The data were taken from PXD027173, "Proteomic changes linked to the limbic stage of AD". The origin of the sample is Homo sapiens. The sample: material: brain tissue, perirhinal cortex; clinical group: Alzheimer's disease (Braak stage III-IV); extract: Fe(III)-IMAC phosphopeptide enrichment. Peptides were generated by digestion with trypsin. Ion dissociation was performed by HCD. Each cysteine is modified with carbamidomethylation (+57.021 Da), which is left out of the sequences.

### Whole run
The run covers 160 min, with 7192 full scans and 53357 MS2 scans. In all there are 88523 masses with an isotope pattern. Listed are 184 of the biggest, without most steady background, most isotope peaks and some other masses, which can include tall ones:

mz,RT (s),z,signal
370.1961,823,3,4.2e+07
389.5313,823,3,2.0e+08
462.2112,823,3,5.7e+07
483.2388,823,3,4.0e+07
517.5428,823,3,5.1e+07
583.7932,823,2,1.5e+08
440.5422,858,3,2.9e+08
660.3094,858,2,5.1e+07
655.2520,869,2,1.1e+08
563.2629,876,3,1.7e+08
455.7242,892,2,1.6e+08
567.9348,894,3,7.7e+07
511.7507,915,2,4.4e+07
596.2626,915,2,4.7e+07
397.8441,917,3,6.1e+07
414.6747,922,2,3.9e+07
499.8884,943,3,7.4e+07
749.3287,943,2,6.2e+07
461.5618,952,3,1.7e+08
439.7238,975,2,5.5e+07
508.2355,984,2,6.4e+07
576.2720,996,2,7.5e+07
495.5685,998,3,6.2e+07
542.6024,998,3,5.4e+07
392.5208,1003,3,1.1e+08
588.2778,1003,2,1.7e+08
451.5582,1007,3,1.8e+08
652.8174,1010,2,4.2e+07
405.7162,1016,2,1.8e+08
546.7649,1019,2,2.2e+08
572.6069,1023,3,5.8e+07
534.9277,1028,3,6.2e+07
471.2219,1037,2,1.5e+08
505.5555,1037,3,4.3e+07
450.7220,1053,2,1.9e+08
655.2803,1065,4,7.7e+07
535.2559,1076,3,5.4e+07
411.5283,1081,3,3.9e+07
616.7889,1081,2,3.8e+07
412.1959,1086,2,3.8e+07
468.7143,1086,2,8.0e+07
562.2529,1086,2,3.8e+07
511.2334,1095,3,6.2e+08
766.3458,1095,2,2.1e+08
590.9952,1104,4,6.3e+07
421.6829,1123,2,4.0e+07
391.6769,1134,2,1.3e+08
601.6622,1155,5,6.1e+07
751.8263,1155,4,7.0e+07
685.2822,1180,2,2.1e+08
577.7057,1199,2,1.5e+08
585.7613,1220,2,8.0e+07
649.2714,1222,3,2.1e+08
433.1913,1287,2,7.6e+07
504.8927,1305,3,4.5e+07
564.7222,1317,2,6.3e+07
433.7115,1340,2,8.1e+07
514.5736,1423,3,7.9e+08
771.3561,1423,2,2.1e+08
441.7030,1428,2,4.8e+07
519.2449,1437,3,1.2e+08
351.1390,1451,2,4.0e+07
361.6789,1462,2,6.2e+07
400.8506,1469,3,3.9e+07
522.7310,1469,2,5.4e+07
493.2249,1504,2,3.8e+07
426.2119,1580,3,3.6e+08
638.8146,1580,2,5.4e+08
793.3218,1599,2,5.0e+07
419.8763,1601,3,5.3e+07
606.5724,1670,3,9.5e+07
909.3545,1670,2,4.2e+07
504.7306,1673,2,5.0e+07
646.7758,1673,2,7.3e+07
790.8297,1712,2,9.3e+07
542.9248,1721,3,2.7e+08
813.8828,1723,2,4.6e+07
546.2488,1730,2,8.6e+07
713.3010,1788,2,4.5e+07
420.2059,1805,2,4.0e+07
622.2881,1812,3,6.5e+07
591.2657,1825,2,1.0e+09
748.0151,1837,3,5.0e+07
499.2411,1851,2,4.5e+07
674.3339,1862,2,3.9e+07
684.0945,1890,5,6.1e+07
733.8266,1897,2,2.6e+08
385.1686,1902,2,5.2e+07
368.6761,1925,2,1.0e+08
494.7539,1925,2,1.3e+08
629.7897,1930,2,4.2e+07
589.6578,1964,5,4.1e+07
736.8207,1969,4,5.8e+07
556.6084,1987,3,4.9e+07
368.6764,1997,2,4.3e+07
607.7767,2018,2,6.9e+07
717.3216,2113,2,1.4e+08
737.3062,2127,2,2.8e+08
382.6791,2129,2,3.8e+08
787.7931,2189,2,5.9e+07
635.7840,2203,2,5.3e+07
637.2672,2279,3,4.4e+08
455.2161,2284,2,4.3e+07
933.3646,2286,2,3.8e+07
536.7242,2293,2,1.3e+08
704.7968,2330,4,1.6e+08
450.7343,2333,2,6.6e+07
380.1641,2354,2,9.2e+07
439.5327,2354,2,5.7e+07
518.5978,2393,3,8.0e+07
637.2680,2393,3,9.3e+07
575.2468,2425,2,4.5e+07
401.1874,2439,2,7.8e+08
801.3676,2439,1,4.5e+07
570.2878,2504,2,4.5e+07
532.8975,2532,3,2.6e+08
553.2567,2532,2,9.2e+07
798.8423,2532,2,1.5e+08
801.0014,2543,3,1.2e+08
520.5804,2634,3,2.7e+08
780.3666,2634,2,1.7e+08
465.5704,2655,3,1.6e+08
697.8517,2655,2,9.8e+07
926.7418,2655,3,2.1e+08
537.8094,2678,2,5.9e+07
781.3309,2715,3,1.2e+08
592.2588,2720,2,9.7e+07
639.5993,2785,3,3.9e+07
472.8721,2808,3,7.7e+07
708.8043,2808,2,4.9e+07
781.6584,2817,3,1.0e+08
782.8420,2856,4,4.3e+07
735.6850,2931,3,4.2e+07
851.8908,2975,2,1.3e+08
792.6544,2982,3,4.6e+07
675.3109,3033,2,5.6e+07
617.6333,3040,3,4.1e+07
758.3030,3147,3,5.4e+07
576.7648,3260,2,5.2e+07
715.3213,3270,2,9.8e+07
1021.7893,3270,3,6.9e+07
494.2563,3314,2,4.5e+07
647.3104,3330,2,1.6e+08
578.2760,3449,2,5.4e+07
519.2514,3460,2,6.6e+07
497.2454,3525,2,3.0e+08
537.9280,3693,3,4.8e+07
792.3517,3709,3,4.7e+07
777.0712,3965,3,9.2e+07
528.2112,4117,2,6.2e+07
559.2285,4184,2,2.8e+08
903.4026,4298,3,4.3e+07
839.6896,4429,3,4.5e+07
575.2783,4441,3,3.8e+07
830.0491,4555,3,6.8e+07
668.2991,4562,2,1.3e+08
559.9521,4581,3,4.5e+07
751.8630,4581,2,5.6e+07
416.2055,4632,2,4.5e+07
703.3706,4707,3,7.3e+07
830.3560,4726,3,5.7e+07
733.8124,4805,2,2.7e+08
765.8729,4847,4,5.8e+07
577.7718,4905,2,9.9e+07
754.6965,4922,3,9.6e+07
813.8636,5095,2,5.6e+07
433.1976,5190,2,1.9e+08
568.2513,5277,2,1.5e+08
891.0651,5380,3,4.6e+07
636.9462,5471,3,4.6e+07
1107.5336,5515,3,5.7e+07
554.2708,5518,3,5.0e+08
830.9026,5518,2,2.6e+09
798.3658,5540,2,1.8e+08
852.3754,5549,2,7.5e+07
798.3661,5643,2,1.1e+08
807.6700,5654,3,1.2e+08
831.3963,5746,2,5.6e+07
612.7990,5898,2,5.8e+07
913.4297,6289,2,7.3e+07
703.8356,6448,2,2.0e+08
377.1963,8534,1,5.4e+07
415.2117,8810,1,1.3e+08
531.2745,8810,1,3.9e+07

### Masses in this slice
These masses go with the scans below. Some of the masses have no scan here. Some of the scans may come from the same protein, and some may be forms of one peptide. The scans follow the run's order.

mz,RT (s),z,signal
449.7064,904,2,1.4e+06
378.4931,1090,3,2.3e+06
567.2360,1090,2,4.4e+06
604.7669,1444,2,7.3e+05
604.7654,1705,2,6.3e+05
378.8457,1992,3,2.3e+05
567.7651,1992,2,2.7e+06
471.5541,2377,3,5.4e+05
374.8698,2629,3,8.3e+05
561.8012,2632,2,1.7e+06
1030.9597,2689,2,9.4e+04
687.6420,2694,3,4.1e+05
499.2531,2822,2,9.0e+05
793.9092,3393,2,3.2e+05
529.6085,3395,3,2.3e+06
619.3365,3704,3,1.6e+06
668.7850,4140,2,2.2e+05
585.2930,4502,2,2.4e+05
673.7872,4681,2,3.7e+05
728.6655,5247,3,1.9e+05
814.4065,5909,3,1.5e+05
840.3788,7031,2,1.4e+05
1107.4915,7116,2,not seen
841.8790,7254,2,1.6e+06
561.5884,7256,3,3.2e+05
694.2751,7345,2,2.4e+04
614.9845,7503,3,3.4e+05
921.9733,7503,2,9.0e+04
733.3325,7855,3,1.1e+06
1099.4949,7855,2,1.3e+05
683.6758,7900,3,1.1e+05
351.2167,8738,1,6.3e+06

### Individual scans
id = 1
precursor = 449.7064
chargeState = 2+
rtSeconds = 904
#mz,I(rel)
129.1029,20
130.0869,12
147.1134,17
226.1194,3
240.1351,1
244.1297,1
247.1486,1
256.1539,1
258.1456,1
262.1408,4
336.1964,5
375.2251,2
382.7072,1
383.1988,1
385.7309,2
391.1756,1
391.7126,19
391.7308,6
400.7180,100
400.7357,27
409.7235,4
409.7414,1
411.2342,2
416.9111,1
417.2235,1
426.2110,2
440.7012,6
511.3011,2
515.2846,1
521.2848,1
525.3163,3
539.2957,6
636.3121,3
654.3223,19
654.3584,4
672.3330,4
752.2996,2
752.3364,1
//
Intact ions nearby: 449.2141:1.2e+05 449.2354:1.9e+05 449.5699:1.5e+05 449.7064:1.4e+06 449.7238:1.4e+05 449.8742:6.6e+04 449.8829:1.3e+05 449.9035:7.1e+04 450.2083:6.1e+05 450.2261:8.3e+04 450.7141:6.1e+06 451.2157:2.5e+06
Call: ERAS[Phospho]LDK, fairly confident, 85%
Marked peaks: precursor-98(2+) 400.7180 | y1-18 129.1029 | b6-98 654.3223 | y1 147.1134 | y1-17 130.0869 | b5-98 539.2957 | precursor-18(2+) 440.7012 | y6-98(2+) 336.1964 | y2 262.1408 | b4-98 426.2110 | b6 752.2996 | y3 375.2251 | y2-18 244.1297 | y6-17 752.3364 | y5-98(2+) 258.1456 | y5-98 515.2846

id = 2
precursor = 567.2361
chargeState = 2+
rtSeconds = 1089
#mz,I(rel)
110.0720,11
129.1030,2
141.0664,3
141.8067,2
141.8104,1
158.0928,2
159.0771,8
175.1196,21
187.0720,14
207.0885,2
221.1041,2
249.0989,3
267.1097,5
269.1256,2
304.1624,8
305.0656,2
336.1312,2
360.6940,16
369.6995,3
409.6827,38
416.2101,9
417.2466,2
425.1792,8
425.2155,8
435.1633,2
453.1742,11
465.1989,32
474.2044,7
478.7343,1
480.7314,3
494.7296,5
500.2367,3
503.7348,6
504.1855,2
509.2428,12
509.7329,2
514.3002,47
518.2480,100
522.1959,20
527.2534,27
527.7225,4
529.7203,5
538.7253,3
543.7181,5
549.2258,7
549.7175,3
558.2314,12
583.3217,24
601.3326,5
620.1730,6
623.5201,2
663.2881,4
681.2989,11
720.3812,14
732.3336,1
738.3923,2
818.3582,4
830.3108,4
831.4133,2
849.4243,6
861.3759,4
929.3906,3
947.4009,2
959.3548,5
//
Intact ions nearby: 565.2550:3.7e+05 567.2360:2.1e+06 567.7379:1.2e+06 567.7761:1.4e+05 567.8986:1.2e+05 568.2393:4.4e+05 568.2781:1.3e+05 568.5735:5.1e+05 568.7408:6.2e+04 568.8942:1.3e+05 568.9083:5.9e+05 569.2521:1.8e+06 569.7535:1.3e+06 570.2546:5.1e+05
Call: GEEHS[Phospho]PLER, confident, 99%
Marked peaks: precursor-98(2+) 518.2480 | y4 514.3002 | y6(2+) 409.6827 | y7-18(2+) 465.1989 | y5-98 583.3217 | y1 175.1196 | b5-98 522.1959 | y6-98(2+) 360.6940 | b2 187.0720 | y6-98 720.3812 | precursor-18(2+) 558.2314 | b4 453.1742 | imm H 110.0720 | y5 681.2989 | y7-98(2+) 425.2155 | a2 159.0771 | a4 425.1792 | y2 304.1624 | y7(2+) 474.2044 | b5 620.1730 | y7-98 849.4243 | y8-18(2+) 529.7203 | int(EH) 267.1097 | b8 959.3548 | b8-98 861.3759 | y6 818.3582 | b7 830.3108 | y5-18 663.2881 | int(EH-18) 249.0989 | y7-18 929.3906 | y8(2+) 538.7253 | int(HS[Phospho]) 305.0656 | y7 947.4009 | b4-18 435.1633 | y3 417.2466 | y1-17 158.0928 | b7-98 732.3336

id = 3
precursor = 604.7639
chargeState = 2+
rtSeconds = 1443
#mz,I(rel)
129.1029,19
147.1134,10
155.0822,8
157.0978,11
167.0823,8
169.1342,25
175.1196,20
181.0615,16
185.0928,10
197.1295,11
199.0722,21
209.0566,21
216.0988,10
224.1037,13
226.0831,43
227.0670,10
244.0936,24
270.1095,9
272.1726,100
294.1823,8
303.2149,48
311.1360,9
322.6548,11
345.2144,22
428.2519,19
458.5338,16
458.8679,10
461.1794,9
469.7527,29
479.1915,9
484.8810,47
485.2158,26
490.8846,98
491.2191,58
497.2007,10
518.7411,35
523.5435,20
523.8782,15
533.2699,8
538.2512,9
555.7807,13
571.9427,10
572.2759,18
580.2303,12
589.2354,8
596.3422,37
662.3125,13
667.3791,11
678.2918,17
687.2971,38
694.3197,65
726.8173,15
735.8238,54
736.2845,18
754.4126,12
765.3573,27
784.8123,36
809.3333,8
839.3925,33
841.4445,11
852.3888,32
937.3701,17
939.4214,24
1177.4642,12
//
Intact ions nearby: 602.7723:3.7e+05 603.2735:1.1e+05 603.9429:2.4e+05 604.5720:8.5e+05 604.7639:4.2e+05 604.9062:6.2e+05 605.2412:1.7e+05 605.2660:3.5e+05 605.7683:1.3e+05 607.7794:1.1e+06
Call: DGPSSAPAT[Phospho]PTK, confident, 98%
Marked peaks: y6 694.3197 | y6-98 596.3422 | y10(2+) 518.7411 | y8 852.3888 | y10-98(2+) 469.7527 | y7 765.3573 | y9 939.4214 | y3 345.2144 | y4-98 428.2519 | y1-18 129.1029 | precursor-98(2+) 555.7807 | y8-98 754.4126 | y7-98 667.3791 | y9-98 841.4445 | y1 147.1134 | b6-18 497.2007 | y11-18(2+) 538.2512 | b3 270.1095

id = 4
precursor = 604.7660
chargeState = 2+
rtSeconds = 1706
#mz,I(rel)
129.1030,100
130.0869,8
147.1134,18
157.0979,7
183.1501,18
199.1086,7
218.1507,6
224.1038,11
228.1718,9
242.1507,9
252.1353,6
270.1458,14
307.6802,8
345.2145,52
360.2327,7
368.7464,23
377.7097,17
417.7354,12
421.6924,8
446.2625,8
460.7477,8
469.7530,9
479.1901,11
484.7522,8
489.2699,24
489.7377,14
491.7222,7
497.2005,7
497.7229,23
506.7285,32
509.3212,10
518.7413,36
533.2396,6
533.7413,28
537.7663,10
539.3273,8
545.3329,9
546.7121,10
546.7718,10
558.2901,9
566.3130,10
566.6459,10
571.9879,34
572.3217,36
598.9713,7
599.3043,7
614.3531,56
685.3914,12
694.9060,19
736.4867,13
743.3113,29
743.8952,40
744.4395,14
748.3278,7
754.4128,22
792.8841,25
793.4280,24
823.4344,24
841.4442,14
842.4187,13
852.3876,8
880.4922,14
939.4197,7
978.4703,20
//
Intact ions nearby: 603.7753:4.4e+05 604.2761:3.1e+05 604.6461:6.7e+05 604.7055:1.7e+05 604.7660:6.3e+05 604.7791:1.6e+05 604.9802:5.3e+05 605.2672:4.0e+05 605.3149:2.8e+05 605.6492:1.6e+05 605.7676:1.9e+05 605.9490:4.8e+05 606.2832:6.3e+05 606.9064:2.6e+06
Same precursor as scan 3, but 4 min later. A modification may sit on another residue here, which would move the fragments between the two sites. Recurring here: scan 3's y1, y3, y8, y9 and y10(2+).
Call: DGPSS[Phospho]APATPTK, confident, 98%
Marked peaks: y1-18 129.1030 | y6 614.3531 | y3 345.2145 | y10(2+) 518.7413 | y8-98 754.4128 | y1 147.1134 | y8-98(2+) 377.7097 | y9-98 841.4442 | int(PAT) 270.1458 | y7 685.3914 | y10-98(2+) 469.7530 | y4 446.2625 | y1-17 130.0869 | y6(2+) 307.6802 | y8 852.3876 | b6-98 497.2005 | y9 939.4197 | int(PAT-18) 252.1353

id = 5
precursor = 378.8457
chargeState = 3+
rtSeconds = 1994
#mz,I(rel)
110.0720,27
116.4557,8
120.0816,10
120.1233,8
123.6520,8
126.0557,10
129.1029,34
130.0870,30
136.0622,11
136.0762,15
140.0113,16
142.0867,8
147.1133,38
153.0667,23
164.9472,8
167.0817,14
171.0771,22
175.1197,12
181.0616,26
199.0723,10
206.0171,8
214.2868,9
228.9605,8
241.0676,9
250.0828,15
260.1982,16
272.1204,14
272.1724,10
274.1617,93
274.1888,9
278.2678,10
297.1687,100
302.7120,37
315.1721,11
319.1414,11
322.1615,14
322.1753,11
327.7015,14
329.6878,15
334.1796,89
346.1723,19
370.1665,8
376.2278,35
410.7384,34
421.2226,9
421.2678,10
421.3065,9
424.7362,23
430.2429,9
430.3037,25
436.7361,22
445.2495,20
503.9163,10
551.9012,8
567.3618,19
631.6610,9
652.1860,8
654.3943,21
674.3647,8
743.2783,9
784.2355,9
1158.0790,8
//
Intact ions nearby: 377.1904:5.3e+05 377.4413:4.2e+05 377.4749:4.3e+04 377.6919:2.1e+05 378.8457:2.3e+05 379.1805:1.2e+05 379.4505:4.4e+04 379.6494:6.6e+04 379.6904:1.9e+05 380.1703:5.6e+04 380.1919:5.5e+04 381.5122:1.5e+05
Call: ESS[Phospho]PSHGLLK, fairly confident, 95%
Marked peaks: y1 147.1133 | y7(2+) 376.2278 | y1-18 129.1029 | y8-98(2+) 410.7384 | y1-17 130.0870 | imm H 110.0720 | y4 430.3037 | y6 654.3943 | y5 567.3618 | y2 260.1982 | y6(2+) 327.7015 | b2-18 199.0723

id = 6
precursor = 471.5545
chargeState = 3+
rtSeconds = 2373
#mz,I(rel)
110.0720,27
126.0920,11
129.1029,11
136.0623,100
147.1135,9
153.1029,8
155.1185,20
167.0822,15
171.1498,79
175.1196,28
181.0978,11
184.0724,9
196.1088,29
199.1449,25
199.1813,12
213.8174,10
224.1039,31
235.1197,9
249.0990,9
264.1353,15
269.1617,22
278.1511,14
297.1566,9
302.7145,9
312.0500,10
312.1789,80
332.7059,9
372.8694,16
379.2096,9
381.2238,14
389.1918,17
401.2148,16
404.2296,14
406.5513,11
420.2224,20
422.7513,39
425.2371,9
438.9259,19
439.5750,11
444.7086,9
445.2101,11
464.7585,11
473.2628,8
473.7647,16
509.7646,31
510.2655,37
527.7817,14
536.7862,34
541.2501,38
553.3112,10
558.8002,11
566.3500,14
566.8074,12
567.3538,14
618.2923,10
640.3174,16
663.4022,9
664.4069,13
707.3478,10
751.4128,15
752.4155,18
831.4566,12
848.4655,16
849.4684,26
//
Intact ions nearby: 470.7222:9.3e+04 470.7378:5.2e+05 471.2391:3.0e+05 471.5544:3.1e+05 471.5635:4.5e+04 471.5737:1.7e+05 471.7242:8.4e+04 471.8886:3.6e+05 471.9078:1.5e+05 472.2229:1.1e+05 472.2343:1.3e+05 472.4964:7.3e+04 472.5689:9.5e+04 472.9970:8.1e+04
Call: GGS[Phospho]LLQHVGGDHR, confident, 99%
Marked peaks: y2 312.1789 | y5 541.2501 | y9(2+) isotope 510.2655 | y9(2+) 509.7646 | y1 175.1196 | imm H 110.0720 | y7(2+) 389.1918 | y6 640.3174 | b9-98 831.4566 | int(LQH) 379.2096 | b4-98 297.1566 | b3-98 184.0724 | y8-17(2+) 444.7086

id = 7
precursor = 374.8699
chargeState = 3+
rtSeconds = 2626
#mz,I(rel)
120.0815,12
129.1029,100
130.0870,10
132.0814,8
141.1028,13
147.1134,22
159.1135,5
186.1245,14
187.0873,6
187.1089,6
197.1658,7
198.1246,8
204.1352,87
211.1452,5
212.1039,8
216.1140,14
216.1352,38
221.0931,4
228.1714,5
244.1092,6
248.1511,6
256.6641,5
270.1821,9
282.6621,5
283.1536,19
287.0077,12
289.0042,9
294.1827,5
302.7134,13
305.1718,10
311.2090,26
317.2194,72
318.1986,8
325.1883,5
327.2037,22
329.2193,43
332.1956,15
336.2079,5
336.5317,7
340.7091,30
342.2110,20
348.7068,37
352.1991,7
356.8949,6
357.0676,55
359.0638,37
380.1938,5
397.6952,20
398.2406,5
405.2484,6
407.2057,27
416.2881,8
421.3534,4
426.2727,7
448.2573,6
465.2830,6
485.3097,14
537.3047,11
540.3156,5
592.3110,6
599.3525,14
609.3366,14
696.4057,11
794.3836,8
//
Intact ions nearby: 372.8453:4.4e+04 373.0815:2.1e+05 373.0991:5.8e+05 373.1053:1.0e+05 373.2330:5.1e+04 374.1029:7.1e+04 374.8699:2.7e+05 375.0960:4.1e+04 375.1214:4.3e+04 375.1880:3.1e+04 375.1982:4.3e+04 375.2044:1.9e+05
Call: SKLPNS[Phospho]VLGK, confident, 99%
Marked peaks: y1-18 129.1029 | y2 204.1352 | y3 317.2194 | b3 329.2193 | b2 216.1352 | y7-98(2+) 348.7068 | b3-18 311.2090 | y1 147.1134 | y7(2+) 397.6952 | precursor-98(3+) 342.2110 | b6-98 609.3366 | y2-18 186.1245 | y5-98 485.3097 | y6-98 599.3525 | y7-98 696.4057 | y1-17 130.0870 | b6-98(2+) 305.1718 | int(VLG) 270.1821 | y7 794.3836 | y4 416.2881 | b2-18 198.1246 | int(PN) 212.1039 | b4 426.2727 | y2-17 187.1089 | y8-98(2+) 405.2484 | y3(2+) 159.1135 | int(LP) 211.1452 | b5 540.3156 | int(LPN) 325.1883

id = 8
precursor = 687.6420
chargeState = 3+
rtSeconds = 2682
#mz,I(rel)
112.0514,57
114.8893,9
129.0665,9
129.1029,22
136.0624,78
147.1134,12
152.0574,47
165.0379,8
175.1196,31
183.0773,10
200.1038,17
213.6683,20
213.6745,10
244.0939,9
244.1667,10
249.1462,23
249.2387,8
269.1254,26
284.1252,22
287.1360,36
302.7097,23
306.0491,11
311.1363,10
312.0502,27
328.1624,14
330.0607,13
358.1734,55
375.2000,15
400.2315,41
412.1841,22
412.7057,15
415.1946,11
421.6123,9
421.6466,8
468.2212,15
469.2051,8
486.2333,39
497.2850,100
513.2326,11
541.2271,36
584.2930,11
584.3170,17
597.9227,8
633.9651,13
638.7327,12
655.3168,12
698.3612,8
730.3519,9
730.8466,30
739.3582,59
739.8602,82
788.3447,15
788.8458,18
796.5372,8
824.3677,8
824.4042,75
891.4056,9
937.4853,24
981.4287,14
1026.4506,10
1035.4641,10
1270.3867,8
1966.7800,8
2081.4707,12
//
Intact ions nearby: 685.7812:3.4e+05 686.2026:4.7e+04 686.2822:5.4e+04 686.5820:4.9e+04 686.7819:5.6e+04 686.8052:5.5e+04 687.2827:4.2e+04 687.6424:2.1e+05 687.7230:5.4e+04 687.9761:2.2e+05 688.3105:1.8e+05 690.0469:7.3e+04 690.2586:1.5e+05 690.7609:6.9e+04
Call: ASQAQPADQELGS[Phospho]NSPPQR, confident, 99%
Marked peaks: y4 497.2850 | y14-98(2+) isotope 739.8602 | y8-98 824.4042 | y14-98(2+) 739.3582 | b4 358.1734 | y3 400.2315 | b5 486.2333 | b3 287.1360 | int(PADQE) 541.2271 | y1 175.1196 | b3-18 269.1254 | y9-98 937.4853 | y4(2+) 249.1462 | int(PAD) 284.1252 | int(QPAD) 412.1841 | y14(2+) isotope 788.8458 | y5 584.3170 | int(QA) 200.1038 | y8-98(2+) 412.7057 | b5-18 468.2212 | y14(2+) 788.3447 | int(QAQ) 328.1624 | y12-98(2+) 655.3168 | int(SQAQ) 415.1946 | y9 1035.4641 | b10 1026.4506 | int(DQ) 244.0939 | b5-17 469.2051 | y6 698.3612

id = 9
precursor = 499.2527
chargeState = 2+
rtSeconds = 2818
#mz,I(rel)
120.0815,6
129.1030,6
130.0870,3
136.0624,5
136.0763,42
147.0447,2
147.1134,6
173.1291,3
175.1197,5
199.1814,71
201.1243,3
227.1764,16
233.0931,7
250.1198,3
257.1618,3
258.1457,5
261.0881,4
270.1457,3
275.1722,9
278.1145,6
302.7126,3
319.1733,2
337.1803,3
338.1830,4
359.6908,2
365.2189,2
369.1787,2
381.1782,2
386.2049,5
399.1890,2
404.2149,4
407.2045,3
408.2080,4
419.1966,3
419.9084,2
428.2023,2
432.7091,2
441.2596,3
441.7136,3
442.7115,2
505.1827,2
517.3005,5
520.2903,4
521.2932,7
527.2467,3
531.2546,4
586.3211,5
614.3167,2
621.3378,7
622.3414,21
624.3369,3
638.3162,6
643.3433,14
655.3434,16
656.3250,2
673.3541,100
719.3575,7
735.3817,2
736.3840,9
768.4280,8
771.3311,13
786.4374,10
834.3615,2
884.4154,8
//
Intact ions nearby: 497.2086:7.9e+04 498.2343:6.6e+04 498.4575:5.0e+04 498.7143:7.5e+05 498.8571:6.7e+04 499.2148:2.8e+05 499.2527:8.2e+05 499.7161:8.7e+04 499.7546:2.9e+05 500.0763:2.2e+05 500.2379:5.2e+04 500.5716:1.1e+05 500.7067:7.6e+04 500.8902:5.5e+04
Call: IISS[Phospho]IEQK, fairly confident, 85% or IIS[Phospho]SIEQK, doubtful, 10%
The doubt is over which residue is modified.
Marked peaks (top candidate): y6-98 673.3541 | a2 199.1814 | b2 227.1764 | y6 771.3311 | y7-98 786.4374 | y2 275.1722 | y7 884.4154 | y1 147.1134 | y1-18 129.1030 | y5-98 586.3211 | y3-18 386.2049 | y2-17 258.1457 | y4 517.3005 | y3 404.2149 | int(IS-28) 173.1291 | y2-18 257.1618 | y1-17 130.0870 | int(IS) 201.1243 | y6-98(2+) 337.1803 | y7(2+) 442.7115 | b7-17 834.3615

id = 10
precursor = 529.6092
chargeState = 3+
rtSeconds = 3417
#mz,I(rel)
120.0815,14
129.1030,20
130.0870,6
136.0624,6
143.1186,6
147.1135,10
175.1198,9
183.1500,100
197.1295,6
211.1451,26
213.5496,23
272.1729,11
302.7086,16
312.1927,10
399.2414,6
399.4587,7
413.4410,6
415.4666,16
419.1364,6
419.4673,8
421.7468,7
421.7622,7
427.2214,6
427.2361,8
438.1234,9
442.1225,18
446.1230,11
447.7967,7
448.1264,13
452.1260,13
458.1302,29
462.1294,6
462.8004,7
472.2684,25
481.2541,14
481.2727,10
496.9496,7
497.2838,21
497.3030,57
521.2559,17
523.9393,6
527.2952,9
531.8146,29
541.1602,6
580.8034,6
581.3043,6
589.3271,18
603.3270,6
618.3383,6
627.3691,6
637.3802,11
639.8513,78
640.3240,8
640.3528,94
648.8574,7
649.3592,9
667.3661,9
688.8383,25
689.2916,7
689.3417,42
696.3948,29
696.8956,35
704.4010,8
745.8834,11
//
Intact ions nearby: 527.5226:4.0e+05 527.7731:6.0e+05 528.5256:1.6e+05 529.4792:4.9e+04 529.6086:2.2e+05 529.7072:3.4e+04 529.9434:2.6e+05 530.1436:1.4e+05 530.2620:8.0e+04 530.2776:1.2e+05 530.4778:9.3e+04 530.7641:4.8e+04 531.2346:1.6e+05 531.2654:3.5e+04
Call: PITDS[Phospho]PVLGAQRPR, confident, 99%
Marked peaks: a2 183.1500 | y12-98(2+) isotope 640.3528 | y12-98(2+) 639.8513 | y9(2+) 497.3030 | y13-98(2+) isotope 696.8956 | y10-98(2+) 531.8146 | y13-98(2+) 696.3948 | b2 211.1451 | y12(2+) 688.8383 | y11-98(2+) 589.3271 | y2 272.1729 | b3 312.1927 | y1 175.1198 | y6-17 667.3661 | precursor-98(3+) 496.9496 | y5 627.3691 | b4 427.2214 | y7(2+) 399.2414 | y10(2+) isotope 581.3043 | y10(2+) 580.8034 | int(PV) 197.1295

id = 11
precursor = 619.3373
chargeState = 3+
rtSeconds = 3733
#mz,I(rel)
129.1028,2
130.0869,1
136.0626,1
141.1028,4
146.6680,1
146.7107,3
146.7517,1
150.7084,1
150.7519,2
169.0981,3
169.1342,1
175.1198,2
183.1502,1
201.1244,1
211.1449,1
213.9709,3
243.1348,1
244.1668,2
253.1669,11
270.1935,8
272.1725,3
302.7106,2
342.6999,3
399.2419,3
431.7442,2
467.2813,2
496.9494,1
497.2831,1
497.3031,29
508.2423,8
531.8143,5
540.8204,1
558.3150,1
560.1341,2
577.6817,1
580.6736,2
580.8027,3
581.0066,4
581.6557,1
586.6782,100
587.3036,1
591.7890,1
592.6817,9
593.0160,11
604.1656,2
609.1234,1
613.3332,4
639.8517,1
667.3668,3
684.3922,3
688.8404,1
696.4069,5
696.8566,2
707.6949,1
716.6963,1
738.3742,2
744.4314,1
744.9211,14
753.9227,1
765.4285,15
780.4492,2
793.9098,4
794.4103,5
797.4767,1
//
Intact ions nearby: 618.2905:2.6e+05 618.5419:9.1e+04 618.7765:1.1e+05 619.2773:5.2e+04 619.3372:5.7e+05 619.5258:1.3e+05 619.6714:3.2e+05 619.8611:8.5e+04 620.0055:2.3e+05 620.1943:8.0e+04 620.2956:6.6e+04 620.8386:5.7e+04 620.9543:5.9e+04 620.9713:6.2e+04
Relative to scan 10, this peptide measures about 269.18 Da heavier. Recurring here: scan 10's y1, y2, y7(2+), y9(2+), y10(2+) and y12(2+). Shifted by that mass: that scan's b4 to 696.4069 (b6 here).
Call: LRPITDS[Phospho]PVLGAQRPR, confident, 99%
Marked peaks: precursor-98(3+) 586.6782 | y9(2+) 497.3031 | b7-98 765.4285 | y14-98(2+) 744.9211 | b2-17 253.1669 | b2 270.1935 | y10-98(2+) 531.8143 | b6 696.4069 | y14(2+) isotope 794.4103 | y14(2+) 793.9098 | precursor-18(3+) 613.3332 | y7(2+) 399.2419 | y6-17 667.3668 | y2 272.1725 | y6(2+) 342.6999 | y10(2+) 580.8027 | y6 684.3922 | y1 175.1198 | y7-17 780.4492 | b8-98(2+) 431.7442 | int(PI) 211.1449 | y12-98(2+) 639.8517 | int(PI-28) 183.1502 | y12(2+) 688.8404 | y7 797.4767

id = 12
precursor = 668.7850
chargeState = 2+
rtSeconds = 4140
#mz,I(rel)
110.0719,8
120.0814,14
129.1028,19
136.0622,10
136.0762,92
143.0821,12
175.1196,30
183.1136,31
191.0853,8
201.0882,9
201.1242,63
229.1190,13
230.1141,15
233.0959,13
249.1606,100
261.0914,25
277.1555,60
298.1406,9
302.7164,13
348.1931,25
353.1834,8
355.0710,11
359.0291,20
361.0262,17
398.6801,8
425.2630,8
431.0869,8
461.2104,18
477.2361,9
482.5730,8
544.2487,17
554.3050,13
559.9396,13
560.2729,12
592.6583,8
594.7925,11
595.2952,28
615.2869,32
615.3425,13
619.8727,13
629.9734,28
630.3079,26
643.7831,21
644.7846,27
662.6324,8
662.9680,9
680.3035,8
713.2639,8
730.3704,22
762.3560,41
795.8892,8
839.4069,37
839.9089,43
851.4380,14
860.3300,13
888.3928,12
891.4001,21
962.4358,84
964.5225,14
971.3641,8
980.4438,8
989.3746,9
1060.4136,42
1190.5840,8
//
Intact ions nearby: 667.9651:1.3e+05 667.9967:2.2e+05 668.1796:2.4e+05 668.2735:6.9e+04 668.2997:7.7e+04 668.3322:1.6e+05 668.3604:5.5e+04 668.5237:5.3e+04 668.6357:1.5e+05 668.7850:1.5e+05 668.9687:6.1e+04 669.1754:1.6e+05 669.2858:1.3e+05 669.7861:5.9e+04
Call: YLAEFAT[Phospho]GNDR, confident, 99%
Marked peaks: a2 249.1606 | imm Y 136.0762 | y9-98 962.4358 | b2 277.1555 | y9 1060.4136 | y7-98 762.3560 | y6-98 615.2869 | y1 175.1196 | b3 348.1931 | y8-98 891.4001 | y4 461.2104 | y5-98 544.2487 | imm F 120.0814 | y7 860.3300 | int(AE) 201.0882 | b4 477.2361 | y8 989.3746 | y8-18 971.3641 | y6 713.2639

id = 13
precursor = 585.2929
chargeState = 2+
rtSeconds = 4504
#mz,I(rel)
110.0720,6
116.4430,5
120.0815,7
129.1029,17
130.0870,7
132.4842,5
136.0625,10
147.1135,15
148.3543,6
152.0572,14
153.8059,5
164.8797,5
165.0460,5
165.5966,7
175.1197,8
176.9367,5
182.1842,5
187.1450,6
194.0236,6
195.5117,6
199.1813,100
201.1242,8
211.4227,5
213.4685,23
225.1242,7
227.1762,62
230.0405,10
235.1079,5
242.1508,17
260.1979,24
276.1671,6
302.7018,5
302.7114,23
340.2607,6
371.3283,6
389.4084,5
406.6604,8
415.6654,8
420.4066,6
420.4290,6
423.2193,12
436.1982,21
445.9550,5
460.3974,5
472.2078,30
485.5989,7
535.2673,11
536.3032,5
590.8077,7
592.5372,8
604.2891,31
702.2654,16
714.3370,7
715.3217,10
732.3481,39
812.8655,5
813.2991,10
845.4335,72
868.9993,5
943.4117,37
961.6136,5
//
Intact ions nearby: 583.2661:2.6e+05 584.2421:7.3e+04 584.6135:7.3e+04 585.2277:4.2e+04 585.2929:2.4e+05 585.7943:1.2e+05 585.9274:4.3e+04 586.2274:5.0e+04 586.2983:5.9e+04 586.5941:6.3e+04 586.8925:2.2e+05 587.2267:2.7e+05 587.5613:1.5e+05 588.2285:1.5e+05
Call: LILQS[Phospho]VCTR, confident, 99%
Marked peaks: a2 199.1813 | y7-98 845.4335 | b2 227.1762 | y6-98 732.3481 | y7 943.4117 | y5-98 604.2891 | y7(2+) 472.2078 | y3 436.1982 | int(LQ) 242.1508 | y5 702.2654 | y7-98(2+) 423.2193 | y4 535.2673 | y6-17 813.2991 | y1 175.1197 | y6(2+) 415.6654 | y6-18(2+) 406.6604 | b3 340.2607 | y2 276.1671 | precursor-98(2+) 536.3032

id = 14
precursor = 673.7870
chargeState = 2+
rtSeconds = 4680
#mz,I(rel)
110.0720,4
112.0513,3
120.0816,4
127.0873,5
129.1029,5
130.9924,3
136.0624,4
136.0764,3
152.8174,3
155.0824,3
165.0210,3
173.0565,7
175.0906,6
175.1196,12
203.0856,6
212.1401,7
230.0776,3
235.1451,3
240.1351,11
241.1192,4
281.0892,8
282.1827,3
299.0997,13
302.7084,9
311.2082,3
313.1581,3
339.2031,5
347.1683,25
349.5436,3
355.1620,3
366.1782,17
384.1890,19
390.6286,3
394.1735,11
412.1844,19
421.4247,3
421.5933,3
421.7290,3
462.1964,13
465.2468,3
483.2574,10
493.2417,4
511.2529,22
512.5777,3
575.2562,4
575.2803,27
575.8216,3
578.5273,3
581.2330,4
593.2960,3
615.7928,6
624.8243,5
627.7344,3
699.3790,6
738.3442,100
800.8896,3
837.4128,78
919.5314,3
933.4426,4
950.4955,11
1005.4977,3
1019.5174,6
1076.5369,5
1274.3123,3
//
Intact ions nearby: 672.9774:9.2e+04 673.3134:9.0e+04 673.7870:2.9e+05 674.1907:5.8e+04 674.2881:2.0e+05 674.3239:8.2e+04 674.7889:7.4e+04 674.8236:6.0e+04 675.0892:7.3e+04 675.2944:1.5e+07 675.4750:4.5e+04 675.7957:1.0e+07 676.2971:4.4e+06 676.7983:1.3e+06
Call: GDGS[Phospho]IVYLDGDR, confident, 99%
Marked peaks: y6 738.3442 | y7 837.4128 | y5 575.2803 | y3 347.1683 | b6-98 511.2529 | b5-98 412.1844 | b4-98 299.0997 | y4 462.1964 | y1 175.1196 | y8 950.4955 | int(S[Phospho]I) 281.0892 | b2 173.0565 | y9-98 1019.5174 | y10-98 1076.5369 | b3 230.0776 | imm Y 136.0764

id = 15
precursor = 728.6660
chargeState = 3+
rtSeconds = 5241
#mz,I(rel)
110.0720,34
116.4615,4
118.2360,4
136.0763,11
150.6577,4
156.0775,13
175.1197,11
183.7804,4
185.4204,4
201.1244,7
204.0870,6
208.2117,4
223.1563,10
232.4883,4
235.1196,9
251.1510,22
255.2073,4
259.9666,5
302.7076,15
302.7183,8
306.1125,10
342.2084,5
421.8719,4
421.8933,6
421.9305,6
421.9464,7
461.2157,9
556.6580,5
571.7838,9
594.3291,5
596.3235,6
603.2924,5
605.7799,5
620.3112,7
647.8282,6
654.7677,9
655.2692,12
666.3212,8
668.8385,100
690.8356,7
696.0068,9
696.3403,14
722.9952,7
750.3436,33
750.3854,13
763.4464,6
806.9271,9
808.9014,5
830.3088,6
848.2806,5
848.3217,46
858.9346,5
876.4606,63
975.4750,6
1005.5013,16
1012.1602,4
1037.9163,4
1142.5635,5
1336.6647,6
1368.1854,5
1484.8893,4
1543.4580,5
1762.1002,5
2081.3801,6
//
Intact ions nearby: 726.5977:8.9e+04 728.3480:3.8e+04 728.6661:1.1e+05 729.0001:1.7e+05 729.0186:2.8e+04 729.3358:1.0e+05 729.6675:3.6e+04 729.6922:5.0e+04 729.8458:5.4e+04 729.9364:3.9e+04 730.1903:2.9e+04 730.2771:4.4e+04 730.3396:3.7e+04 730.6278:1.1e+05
Call: HLS[Phospho]DSLDPPHEPLFAGTDR, tentative, 60% or HLSDS[Phospho]LDPPHEPLFAGTDR, doubtful, 30%
The doubt is over which residue is modified.
Marked peaks (top candidate): y12(2+) 668.8385 | y8 876.4606 | b7 848.3217 | imm H 110.0720 | b7-98 750.3436 | b2 251.1510 | y9 1005.5013 | precursor-98(3+) isotope 696.3403 | b11(2+) isotope 655.2692 | y1 175.1197 | a2 223.1563 | y10(2+) 571.7838 | int(PPHE) 461.2157 | precursor-98(3+) 696.0068 | b11(2+) 654.7677 | int(PH) 235.1196 | y6 666.3212 | int(SL) 201.1244 | precursor-17(3+) 722.9952 | y11(2+) 620.3112 | y12 1336.6647 | b7-18 830.3088 | b11-98(2+) 605.7799 | y10 1142.5635

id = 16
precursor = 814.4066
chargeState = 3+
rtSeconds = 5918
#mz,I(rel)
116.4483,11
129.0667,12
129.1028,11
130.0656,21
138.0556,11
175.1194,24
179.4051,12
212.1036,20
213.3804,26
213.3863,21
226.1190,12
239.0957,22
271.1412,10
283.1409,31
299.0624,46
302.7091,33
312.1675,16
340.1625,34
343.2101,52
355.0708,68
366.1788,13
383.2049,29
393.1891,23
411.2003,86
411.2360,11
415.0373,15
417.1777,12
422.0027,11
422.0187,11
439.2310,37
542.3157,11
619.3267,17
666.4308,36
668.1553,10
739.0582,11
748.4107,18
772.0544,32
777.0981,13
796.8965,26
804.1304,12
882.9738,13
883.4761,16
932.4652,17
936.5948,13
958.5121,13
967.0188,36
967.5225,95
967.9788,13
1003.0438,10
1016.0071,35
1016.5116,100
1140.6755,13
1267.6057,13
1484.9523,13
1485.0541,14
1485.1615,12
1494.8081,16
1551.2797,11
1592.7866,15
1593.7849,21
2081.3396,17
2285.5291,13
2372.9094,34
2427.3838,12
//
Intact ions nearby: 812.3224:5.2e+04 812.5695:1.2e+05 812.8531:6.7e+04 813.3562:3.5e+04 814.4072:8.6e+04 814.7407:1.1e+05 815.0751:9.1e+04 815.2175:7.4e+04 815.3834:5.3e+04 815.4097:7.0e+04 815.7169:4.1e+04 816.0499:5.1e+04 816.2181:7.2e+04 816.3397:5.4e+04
Call: AGPGGAPAGAAAPEEPHGLS[Phospho]PLLPAR, fairly confident, 90%
Marked peaks: b6 411.2003 | y3 343.2101 | int(PAGAAA) 439.2310 | y20-98(2+) 967.0188 | y6 666.4308 | y20(2+) 1016.0071 | b5 340.1625 | b4 283.1409 | a6 383.2049 | y14(2+) 796.8965 | y1 175.1194 | b6-18 393.1891 | y14 isotope 1593.7849 | int(GPG) 212.1036 | y11(2+) 619.3267 | y18-98(2+) isotope 883.4761 | a5 312.1675 | y14-98 1494.8081 | y14 1592.7866 | y18-98(2+) 882.9738 | b3 226.1190 | b2 129.0667 | int(AGAA) 271.1412

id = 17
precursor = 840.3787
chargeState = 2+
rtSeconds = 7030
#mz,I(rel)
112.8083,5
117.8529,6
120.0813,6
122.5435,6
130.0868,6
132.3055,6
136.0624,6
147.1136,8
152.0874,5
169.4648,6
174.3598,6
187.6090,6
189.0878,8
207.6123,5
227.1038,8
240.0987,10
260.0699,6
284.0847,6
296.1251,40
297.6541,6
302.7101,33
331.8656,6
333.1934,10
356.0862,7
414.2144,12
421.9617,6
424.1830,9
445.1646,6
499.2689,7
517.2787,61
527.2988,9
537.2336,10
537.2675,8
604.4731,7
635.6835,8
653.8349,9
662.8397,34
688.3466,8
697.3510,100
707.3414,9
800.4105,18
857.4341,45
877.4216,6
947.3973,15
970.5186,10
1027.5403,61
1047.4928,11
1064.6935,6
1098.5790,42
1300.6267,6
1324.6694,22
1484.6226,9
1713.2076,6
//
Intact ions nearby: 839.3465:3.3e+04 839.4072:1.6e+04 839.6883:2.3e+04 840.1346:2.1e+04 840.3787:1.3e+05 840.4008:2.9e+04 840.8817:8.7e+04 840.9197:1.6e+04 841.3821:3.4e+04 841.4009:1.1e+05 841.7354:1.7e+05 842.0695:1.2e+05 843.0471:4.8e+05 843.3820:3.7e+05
Call: STS[Phospho]PEAGLGPWPSWK, confident, 99%
Marked peaks: y13-98(2+) 697.3510 | y9 1027.5403 | y4 517.2787 | y7 857.4341 | y10 1098.5790 | y12(2+) 662.8397 | y12 1324.6694 | y6 800.4105 | y2 333.1934 | y8 970.5186 | y12-18(2+) 653.8349 | b2 189.0878 | y1 147.1136 | int(PE) 227.1038 | y4-18 499.2689 | b3 356.0862 | y1-17 130.0868

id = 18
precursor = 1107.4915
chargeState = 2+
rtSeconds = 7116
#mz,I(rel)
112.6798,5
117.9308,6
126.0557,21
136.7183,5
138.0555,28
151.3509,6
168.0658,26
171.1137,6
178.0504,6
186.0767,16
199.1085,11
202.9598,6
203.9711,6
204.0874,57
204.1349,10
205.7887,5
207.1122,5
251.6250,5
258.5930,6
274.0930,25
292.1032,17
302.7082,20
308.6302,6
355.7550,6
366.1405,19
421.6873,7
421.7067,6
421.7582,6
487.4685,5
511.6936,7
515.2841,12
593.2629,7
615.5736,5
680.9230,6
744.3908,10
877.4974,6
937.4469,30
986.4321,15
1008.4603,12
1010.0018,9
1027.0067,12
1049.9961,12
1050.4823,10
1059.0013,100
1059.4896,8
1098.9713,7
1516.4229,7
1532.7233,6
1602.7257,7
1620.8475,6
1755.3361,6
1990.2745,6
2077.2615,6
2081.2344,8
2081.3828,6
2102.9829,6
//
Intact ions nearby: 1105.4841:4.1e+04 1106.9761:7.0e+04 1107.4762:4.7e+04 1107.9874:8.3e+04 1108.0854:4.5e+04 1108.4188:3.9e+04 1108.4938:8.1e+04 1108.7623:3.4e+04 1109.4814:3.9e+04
Call: DKPM[Oxidation]YDEIFYTLS[Phospho]PVDGK, fairly confident, 85%
Marked peaks: b8 1008.4603 | y17(2+) 1049.9961 | y5 515.2841 | y2 204.1349 | y9 1059.4896 | precursor-17(2+) 1098.9713 | b12 1532.7233

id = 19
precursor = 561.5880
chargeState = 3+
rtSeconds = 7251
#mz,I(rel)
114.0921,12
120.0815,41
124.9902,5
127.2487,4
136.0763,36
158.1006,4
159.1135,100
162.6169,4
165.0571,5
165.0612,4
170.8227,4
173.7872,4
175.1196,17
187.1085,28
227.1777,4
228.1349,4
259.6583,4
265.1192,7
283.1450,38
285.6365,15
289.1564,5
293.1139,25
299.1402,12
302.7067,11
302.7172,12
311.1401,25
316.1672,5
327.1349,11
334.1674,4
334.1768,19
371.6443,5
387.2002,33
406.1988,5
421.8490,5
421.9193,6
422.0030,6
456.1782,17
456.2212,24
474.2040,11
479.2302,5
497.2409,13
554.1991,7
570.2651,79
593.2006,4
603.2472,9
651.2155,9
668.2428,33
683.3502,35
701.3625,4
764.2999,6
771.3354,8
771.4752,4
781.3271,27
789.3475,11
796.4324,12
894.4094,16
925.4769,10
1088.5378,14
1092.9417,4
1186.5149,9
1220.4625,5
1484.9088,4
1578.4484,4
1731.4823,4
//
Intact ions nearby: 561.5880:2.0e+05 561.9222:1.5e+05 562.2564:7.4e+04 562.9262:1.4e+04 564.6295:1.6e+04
Call: SVFYYEILNS[Phospho]PDR, confident, 99%
Marked peaks: a2 159.1135 | y5-98 570.2651 | imm F 120.0815 | int(FY-28) 283.1450 | imm Y 136.0763 | y6-98 683.3502 | y3 387.2002 | y5 668.2428 | b2 187.1085 | y6 781.3271 | int(FY) 311.1401 | int(YE) 293.1139 | y4-98 456.2212 | b3 334.1768 | int(YYE) 456.1782 | y1 175.1196 | y7 894.4094 | y5-98(2+) 285.6365 | y9-98 1088.5378 | b4 497.2409 | y7-98 796.4324 | int(YY-28) 299.1402 | int(FYY) 474.2040 | b6 789.3475 | int(YY) 327.1349 | y8-98 925.4769 | int(FYYE) 603.2472 | y5-17 651.2155 | y9 1186.5149 | b6-18 771.3354 | y4 554.1991 | int(YE-28) 265.1192 | y6-17 764.2999 | b3-18 316.1672 | int(YEI) 406.1988 | b4-18 479.2302 | int(IL) 227.1777 | int(LN) 228.1349

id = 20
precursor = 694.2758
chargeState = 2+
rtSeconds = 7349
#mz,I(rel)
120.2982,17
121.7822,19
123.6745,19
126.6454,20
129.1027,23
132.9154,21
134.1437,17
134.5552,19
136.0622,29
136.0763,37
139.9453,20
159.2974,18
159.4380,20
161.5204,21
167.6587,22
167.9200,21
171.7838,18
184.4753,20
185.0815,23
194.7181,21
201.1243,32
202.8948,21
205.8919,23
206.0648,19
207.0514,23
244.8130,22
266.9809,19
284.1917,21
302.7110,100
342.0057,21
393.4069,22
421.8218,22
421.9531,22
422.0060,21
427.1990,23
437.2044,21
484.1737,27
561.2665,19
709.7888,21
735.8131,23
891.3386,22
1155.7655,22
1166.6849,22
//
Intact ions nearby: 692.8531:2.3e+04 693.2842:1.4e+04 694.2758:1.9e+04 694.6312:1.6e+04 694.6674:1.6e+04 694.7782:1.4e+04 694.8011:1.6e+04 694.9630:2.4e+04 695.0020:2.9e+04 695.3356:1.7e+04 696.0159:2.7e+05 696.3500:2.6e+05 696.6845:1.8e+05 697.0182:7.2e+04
Call: KHGS[Phospho]VS[Phospho]ADEAAR, tentative, 50%
Marked peaks: y5 561.2665

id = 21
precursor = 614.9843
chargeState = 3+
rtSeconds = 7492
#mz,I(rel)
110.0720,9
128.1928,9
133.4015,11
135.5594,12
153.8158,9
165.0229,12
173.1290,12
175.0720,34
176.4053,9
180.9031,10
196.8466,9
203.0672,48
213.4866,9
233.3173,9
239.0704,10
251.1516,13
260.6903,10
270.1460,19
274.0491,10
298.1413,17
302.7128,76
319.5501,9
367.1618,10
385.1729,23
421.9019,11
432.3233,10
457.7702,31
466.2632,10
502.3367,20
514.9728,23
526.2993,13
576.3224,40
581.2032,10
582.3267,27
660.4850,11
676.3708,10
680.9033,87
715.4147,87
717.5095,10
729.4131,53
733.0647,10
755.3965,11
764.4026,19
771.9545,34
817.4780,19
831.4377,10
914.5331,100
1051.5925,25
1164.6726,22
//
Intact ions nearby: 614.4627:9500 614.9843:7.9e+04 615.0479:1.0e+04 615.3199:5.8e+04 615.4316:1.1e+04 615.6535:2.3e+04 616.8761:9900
Call: DSLS[Phospho]PVLHPSDLILTR, confident, 99%
Marked peaks: y8 914.5331 | y13-98(2+) 715.4147 | y12(2+) 680.9033 | b2 203.0672 | y14-98(2+) 771.9545 | a2 175.0720 | y8(2+) 457.7702 | precursor-98(3+) 582.3267 | y9 1051.5925 | b4-98 385.1729 | y10 1164.6726 | y4 502.3367 | y13(2+) 764.4026 | y7 817.4780 | b3-18 298.1413 | y9(2+) 526.2993 | int(LH) 251.1516 | y13-18(2+) 755.3965 | b8-98 831.4377 | imm H 110.0720

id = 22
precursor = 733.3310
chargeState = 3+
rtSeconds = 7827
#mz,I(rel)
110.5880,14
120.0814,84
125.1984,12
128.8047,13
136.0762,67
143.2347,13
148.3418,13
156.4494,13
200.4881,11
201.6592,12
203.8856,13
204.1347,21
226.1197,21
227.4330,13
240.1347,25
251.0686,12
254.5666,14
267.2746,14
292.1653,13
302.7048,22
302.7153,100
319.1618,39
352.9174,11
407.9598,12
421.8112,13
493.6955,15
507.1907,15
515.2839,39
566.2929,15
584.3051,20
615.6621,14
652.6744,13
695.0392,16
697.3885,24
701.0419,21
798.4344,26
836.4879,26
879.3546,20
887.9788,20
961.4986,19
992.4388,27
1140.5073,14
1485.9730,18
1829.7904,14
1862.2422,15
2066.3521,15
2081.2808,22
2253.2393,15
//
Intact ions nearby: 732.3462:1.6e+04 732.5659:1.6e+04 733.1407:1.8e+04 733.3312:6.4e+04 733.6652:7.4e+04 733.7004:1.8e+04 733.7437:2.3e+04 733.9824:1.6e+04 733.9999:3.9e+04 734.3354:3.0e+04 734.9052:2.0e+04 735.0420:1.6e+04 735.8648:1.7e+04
Call: DKPMYDEIFYTLS[Phospho]PVDGK, confident, 99%
Marked peaks: imm F 120.0814 | imm Y 136.0762 | y5 515.2839 | y3 319.1618 | b8 992.4388 | y8-98 798.4344 | y7-98 697.3885 | b2-18 226.1197 | y2 204.1347 | y6-98 584.3051 | b7 879.3546 | y9-98 961.4986 | int(PMYD) 507.1907

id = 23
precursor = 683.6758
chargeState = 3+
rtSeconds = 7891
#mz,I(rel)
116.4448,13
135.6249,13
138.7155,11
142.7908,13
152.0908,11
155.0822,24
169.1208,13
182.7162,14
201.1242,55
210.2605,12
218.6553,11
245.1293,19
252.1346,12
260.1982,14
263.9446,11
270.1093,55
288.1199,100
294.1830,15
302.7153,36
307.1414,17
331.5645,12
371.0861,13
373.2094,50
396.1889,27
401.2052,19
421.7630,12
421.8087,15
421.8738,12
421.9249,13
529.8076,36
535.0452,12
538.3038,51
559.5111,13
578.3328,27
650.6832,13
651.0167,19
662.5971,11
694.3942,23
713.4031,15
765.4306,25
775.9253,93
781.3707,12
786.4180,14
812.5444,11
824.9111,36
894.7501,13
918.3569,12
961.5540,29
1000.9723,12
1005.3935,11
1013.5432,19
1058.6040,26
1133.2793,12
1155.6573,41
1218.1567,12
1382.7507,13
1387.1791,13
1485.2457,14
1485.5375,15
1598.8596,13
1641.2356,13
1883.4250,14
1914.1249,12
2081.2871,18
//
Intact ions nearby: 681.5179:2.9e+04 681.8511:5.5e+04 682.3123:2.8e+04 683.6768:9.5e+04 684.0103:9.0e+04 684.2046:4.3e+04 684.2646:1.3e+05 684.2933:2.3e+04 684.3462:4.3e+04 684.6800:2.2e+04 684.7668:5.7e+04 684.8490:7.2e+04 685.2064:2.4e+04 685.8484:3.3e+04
Call: ATDIPASAS[Phospho]PPPVAGVPFFK, leaning, 75% or ATDIPAS[Phospho]ASPPPVAGVPFFK, doubtful, 20%
The doubt is over which residue is modified.
Marked peaks (top candidate): b3 288.1199 | y16-98(2+) 775.9253 | b3-18 270.1093 | y4 538.3038 | a4 373.2094 | y11 1155.6573 | y10(2+) 529.8076 | y16(2+) 824.9111 | y9 961.5540 | y11(2+) 578.3328 | y10 1058.6040 | y7 765.4306 | b2-18 155.0822 | y6 694.3942 | int(PF) 245.1293 | b4 401.2052 | precursor-98(3+) 651.0167 | y2 294.1830 | y14-98 1382.7507

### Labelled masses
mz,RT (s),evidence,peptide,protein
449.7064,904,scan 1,ERAS[Phospho]LDK,-
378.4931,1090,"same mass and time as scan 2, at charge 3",GEEHS[Phospho]PLER,CACNB3
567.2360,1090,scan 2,GEEHS[Phospho]PLER,CACNB3
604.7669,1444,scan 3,DGPSSAPAT[Phospho]PTK,VCPIP1
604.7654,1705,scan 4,DGPSS[Phospho]APATPTK,VCPIP1
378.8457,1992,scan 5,ESS[Phospho]PSHGLLK,VCPIP1
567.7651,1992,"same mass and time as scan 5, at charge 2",ESS[Phospho]PSHGLLK,VCPIP1
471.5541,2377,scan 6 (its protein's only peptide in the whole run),GGS[Phospho]LLQHVGGDHR,RNFT2 (rests on one peptide)
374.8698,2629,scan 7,SKLPNS[Phospho]VLGK,EHD3 (or a close relative)
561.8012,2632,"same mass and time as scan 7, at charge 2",SKLPNS[Phospho]VLGK,EHD3 (or a close relative)
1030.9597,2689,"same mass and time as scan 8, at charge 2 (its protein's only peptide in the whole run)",ASQAQPADQELGS[Phospho]NSPPQR,DPP10 (rests on one peptide)
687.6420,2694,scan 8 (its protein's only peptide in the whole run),ASQAQPADQELGS[Phospho]NSPPQR,DPP10 (rests on one peptide)
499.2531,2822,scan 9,IISS[Phospho]IEQK (site uncertain),YWHAE
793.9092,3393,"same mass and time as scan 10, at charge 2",PITDS[Phospho]PVLGAQRPR,MAT2B
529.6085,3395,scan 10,PITDS[Phospho]PVLGAQRPR,MAT2B
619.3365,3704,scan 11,LRPITDS[Phospho]PVLGAQRPR,MAT2B
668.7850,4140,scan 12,YLAEFAT[Phospho]GNDR,YWHAE
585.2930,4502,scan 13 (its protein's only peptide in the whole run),LILQS[Phospho]VCTR,ITGB8 (rests on one peptide)
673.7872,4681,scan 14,GDGS[Phospho]IVYLDGDR,VCPIP1
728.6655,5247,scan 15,HLS[Phospho]DSLDPPHEPLFAGTDR (site uncertain),DLGAP4
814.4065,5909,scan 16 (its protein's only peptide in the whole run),AGPGGAPAGAAAPEEPHGLS[Phospho]PLLPAR,KCNT1 (rests on one peptide)
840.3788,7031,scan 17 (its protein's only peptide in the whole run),STS[Phospho]PEAGLGPWPSWK,USP43 (rests on one peptide)
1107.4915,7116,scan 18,DKPM[Oxidation]YDEIFYTLS[Phospho]PVDGK,EHD3
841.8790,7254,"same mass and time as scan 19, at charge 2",SVFYYEILNS[Phospho]PDR,YWHAE
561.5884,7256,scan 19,SVFYYEILNS[Phospho]PDR,YWHAE
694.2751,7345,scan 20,KHGS[Phospho]VS[Phospho]ADEAAR (only a guess),"CLN6, if the peptide is right"
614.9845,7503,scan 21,DSLS[Phospho]PVLHPSDLILTR,GPN1
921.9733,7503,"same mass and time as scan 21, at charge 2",DSLS[Phospho]PVLHPSDLILTR,GPN1
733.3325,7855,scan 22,DKPMYDEIFYTLS[Phospho]PVDGK,EHD3
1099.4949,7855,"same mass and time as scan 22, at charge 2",DKPMYDEIFYTLS[Phospho]PVDGK,EHD3
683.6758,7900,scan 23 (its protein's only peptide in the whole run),ATDIPASAS[Phospho]PPPVAGVPFFK (site uncertain),ZNF687 (rests on one peptide)
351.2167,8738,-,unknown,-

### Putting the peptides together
- Scans 3, 4, 5 and 14: 3 peptides of Deubiquitinating protein VCPIP1 (VCPIP1, Q96JH7). These scans cover residues 551-562, 753-764 and 996-1005 of its 1222 residues.
- Scans 7, 18 and 22: 2 peptides of EH domain-containing protein 3 (EHD3, Q9NZN3). These scans cover residues 444-461 and 474-483 of its 535 residues. 1 of the peptides could also come from a close relative.
- Scans 9, 12 and 19: 3 peptides of 14-3-3 protein epsilon (YWHAE, P62258). These scans cover residues 62-69, 131-141 and 178-190 of its 255 residues.
- Scans 10 and 11: 2 peptides of Methionine adenosyltransferase 2 subunit beta (MAT2B, Q9NZL9). These scans cover residues 276-291 of its 334 residues.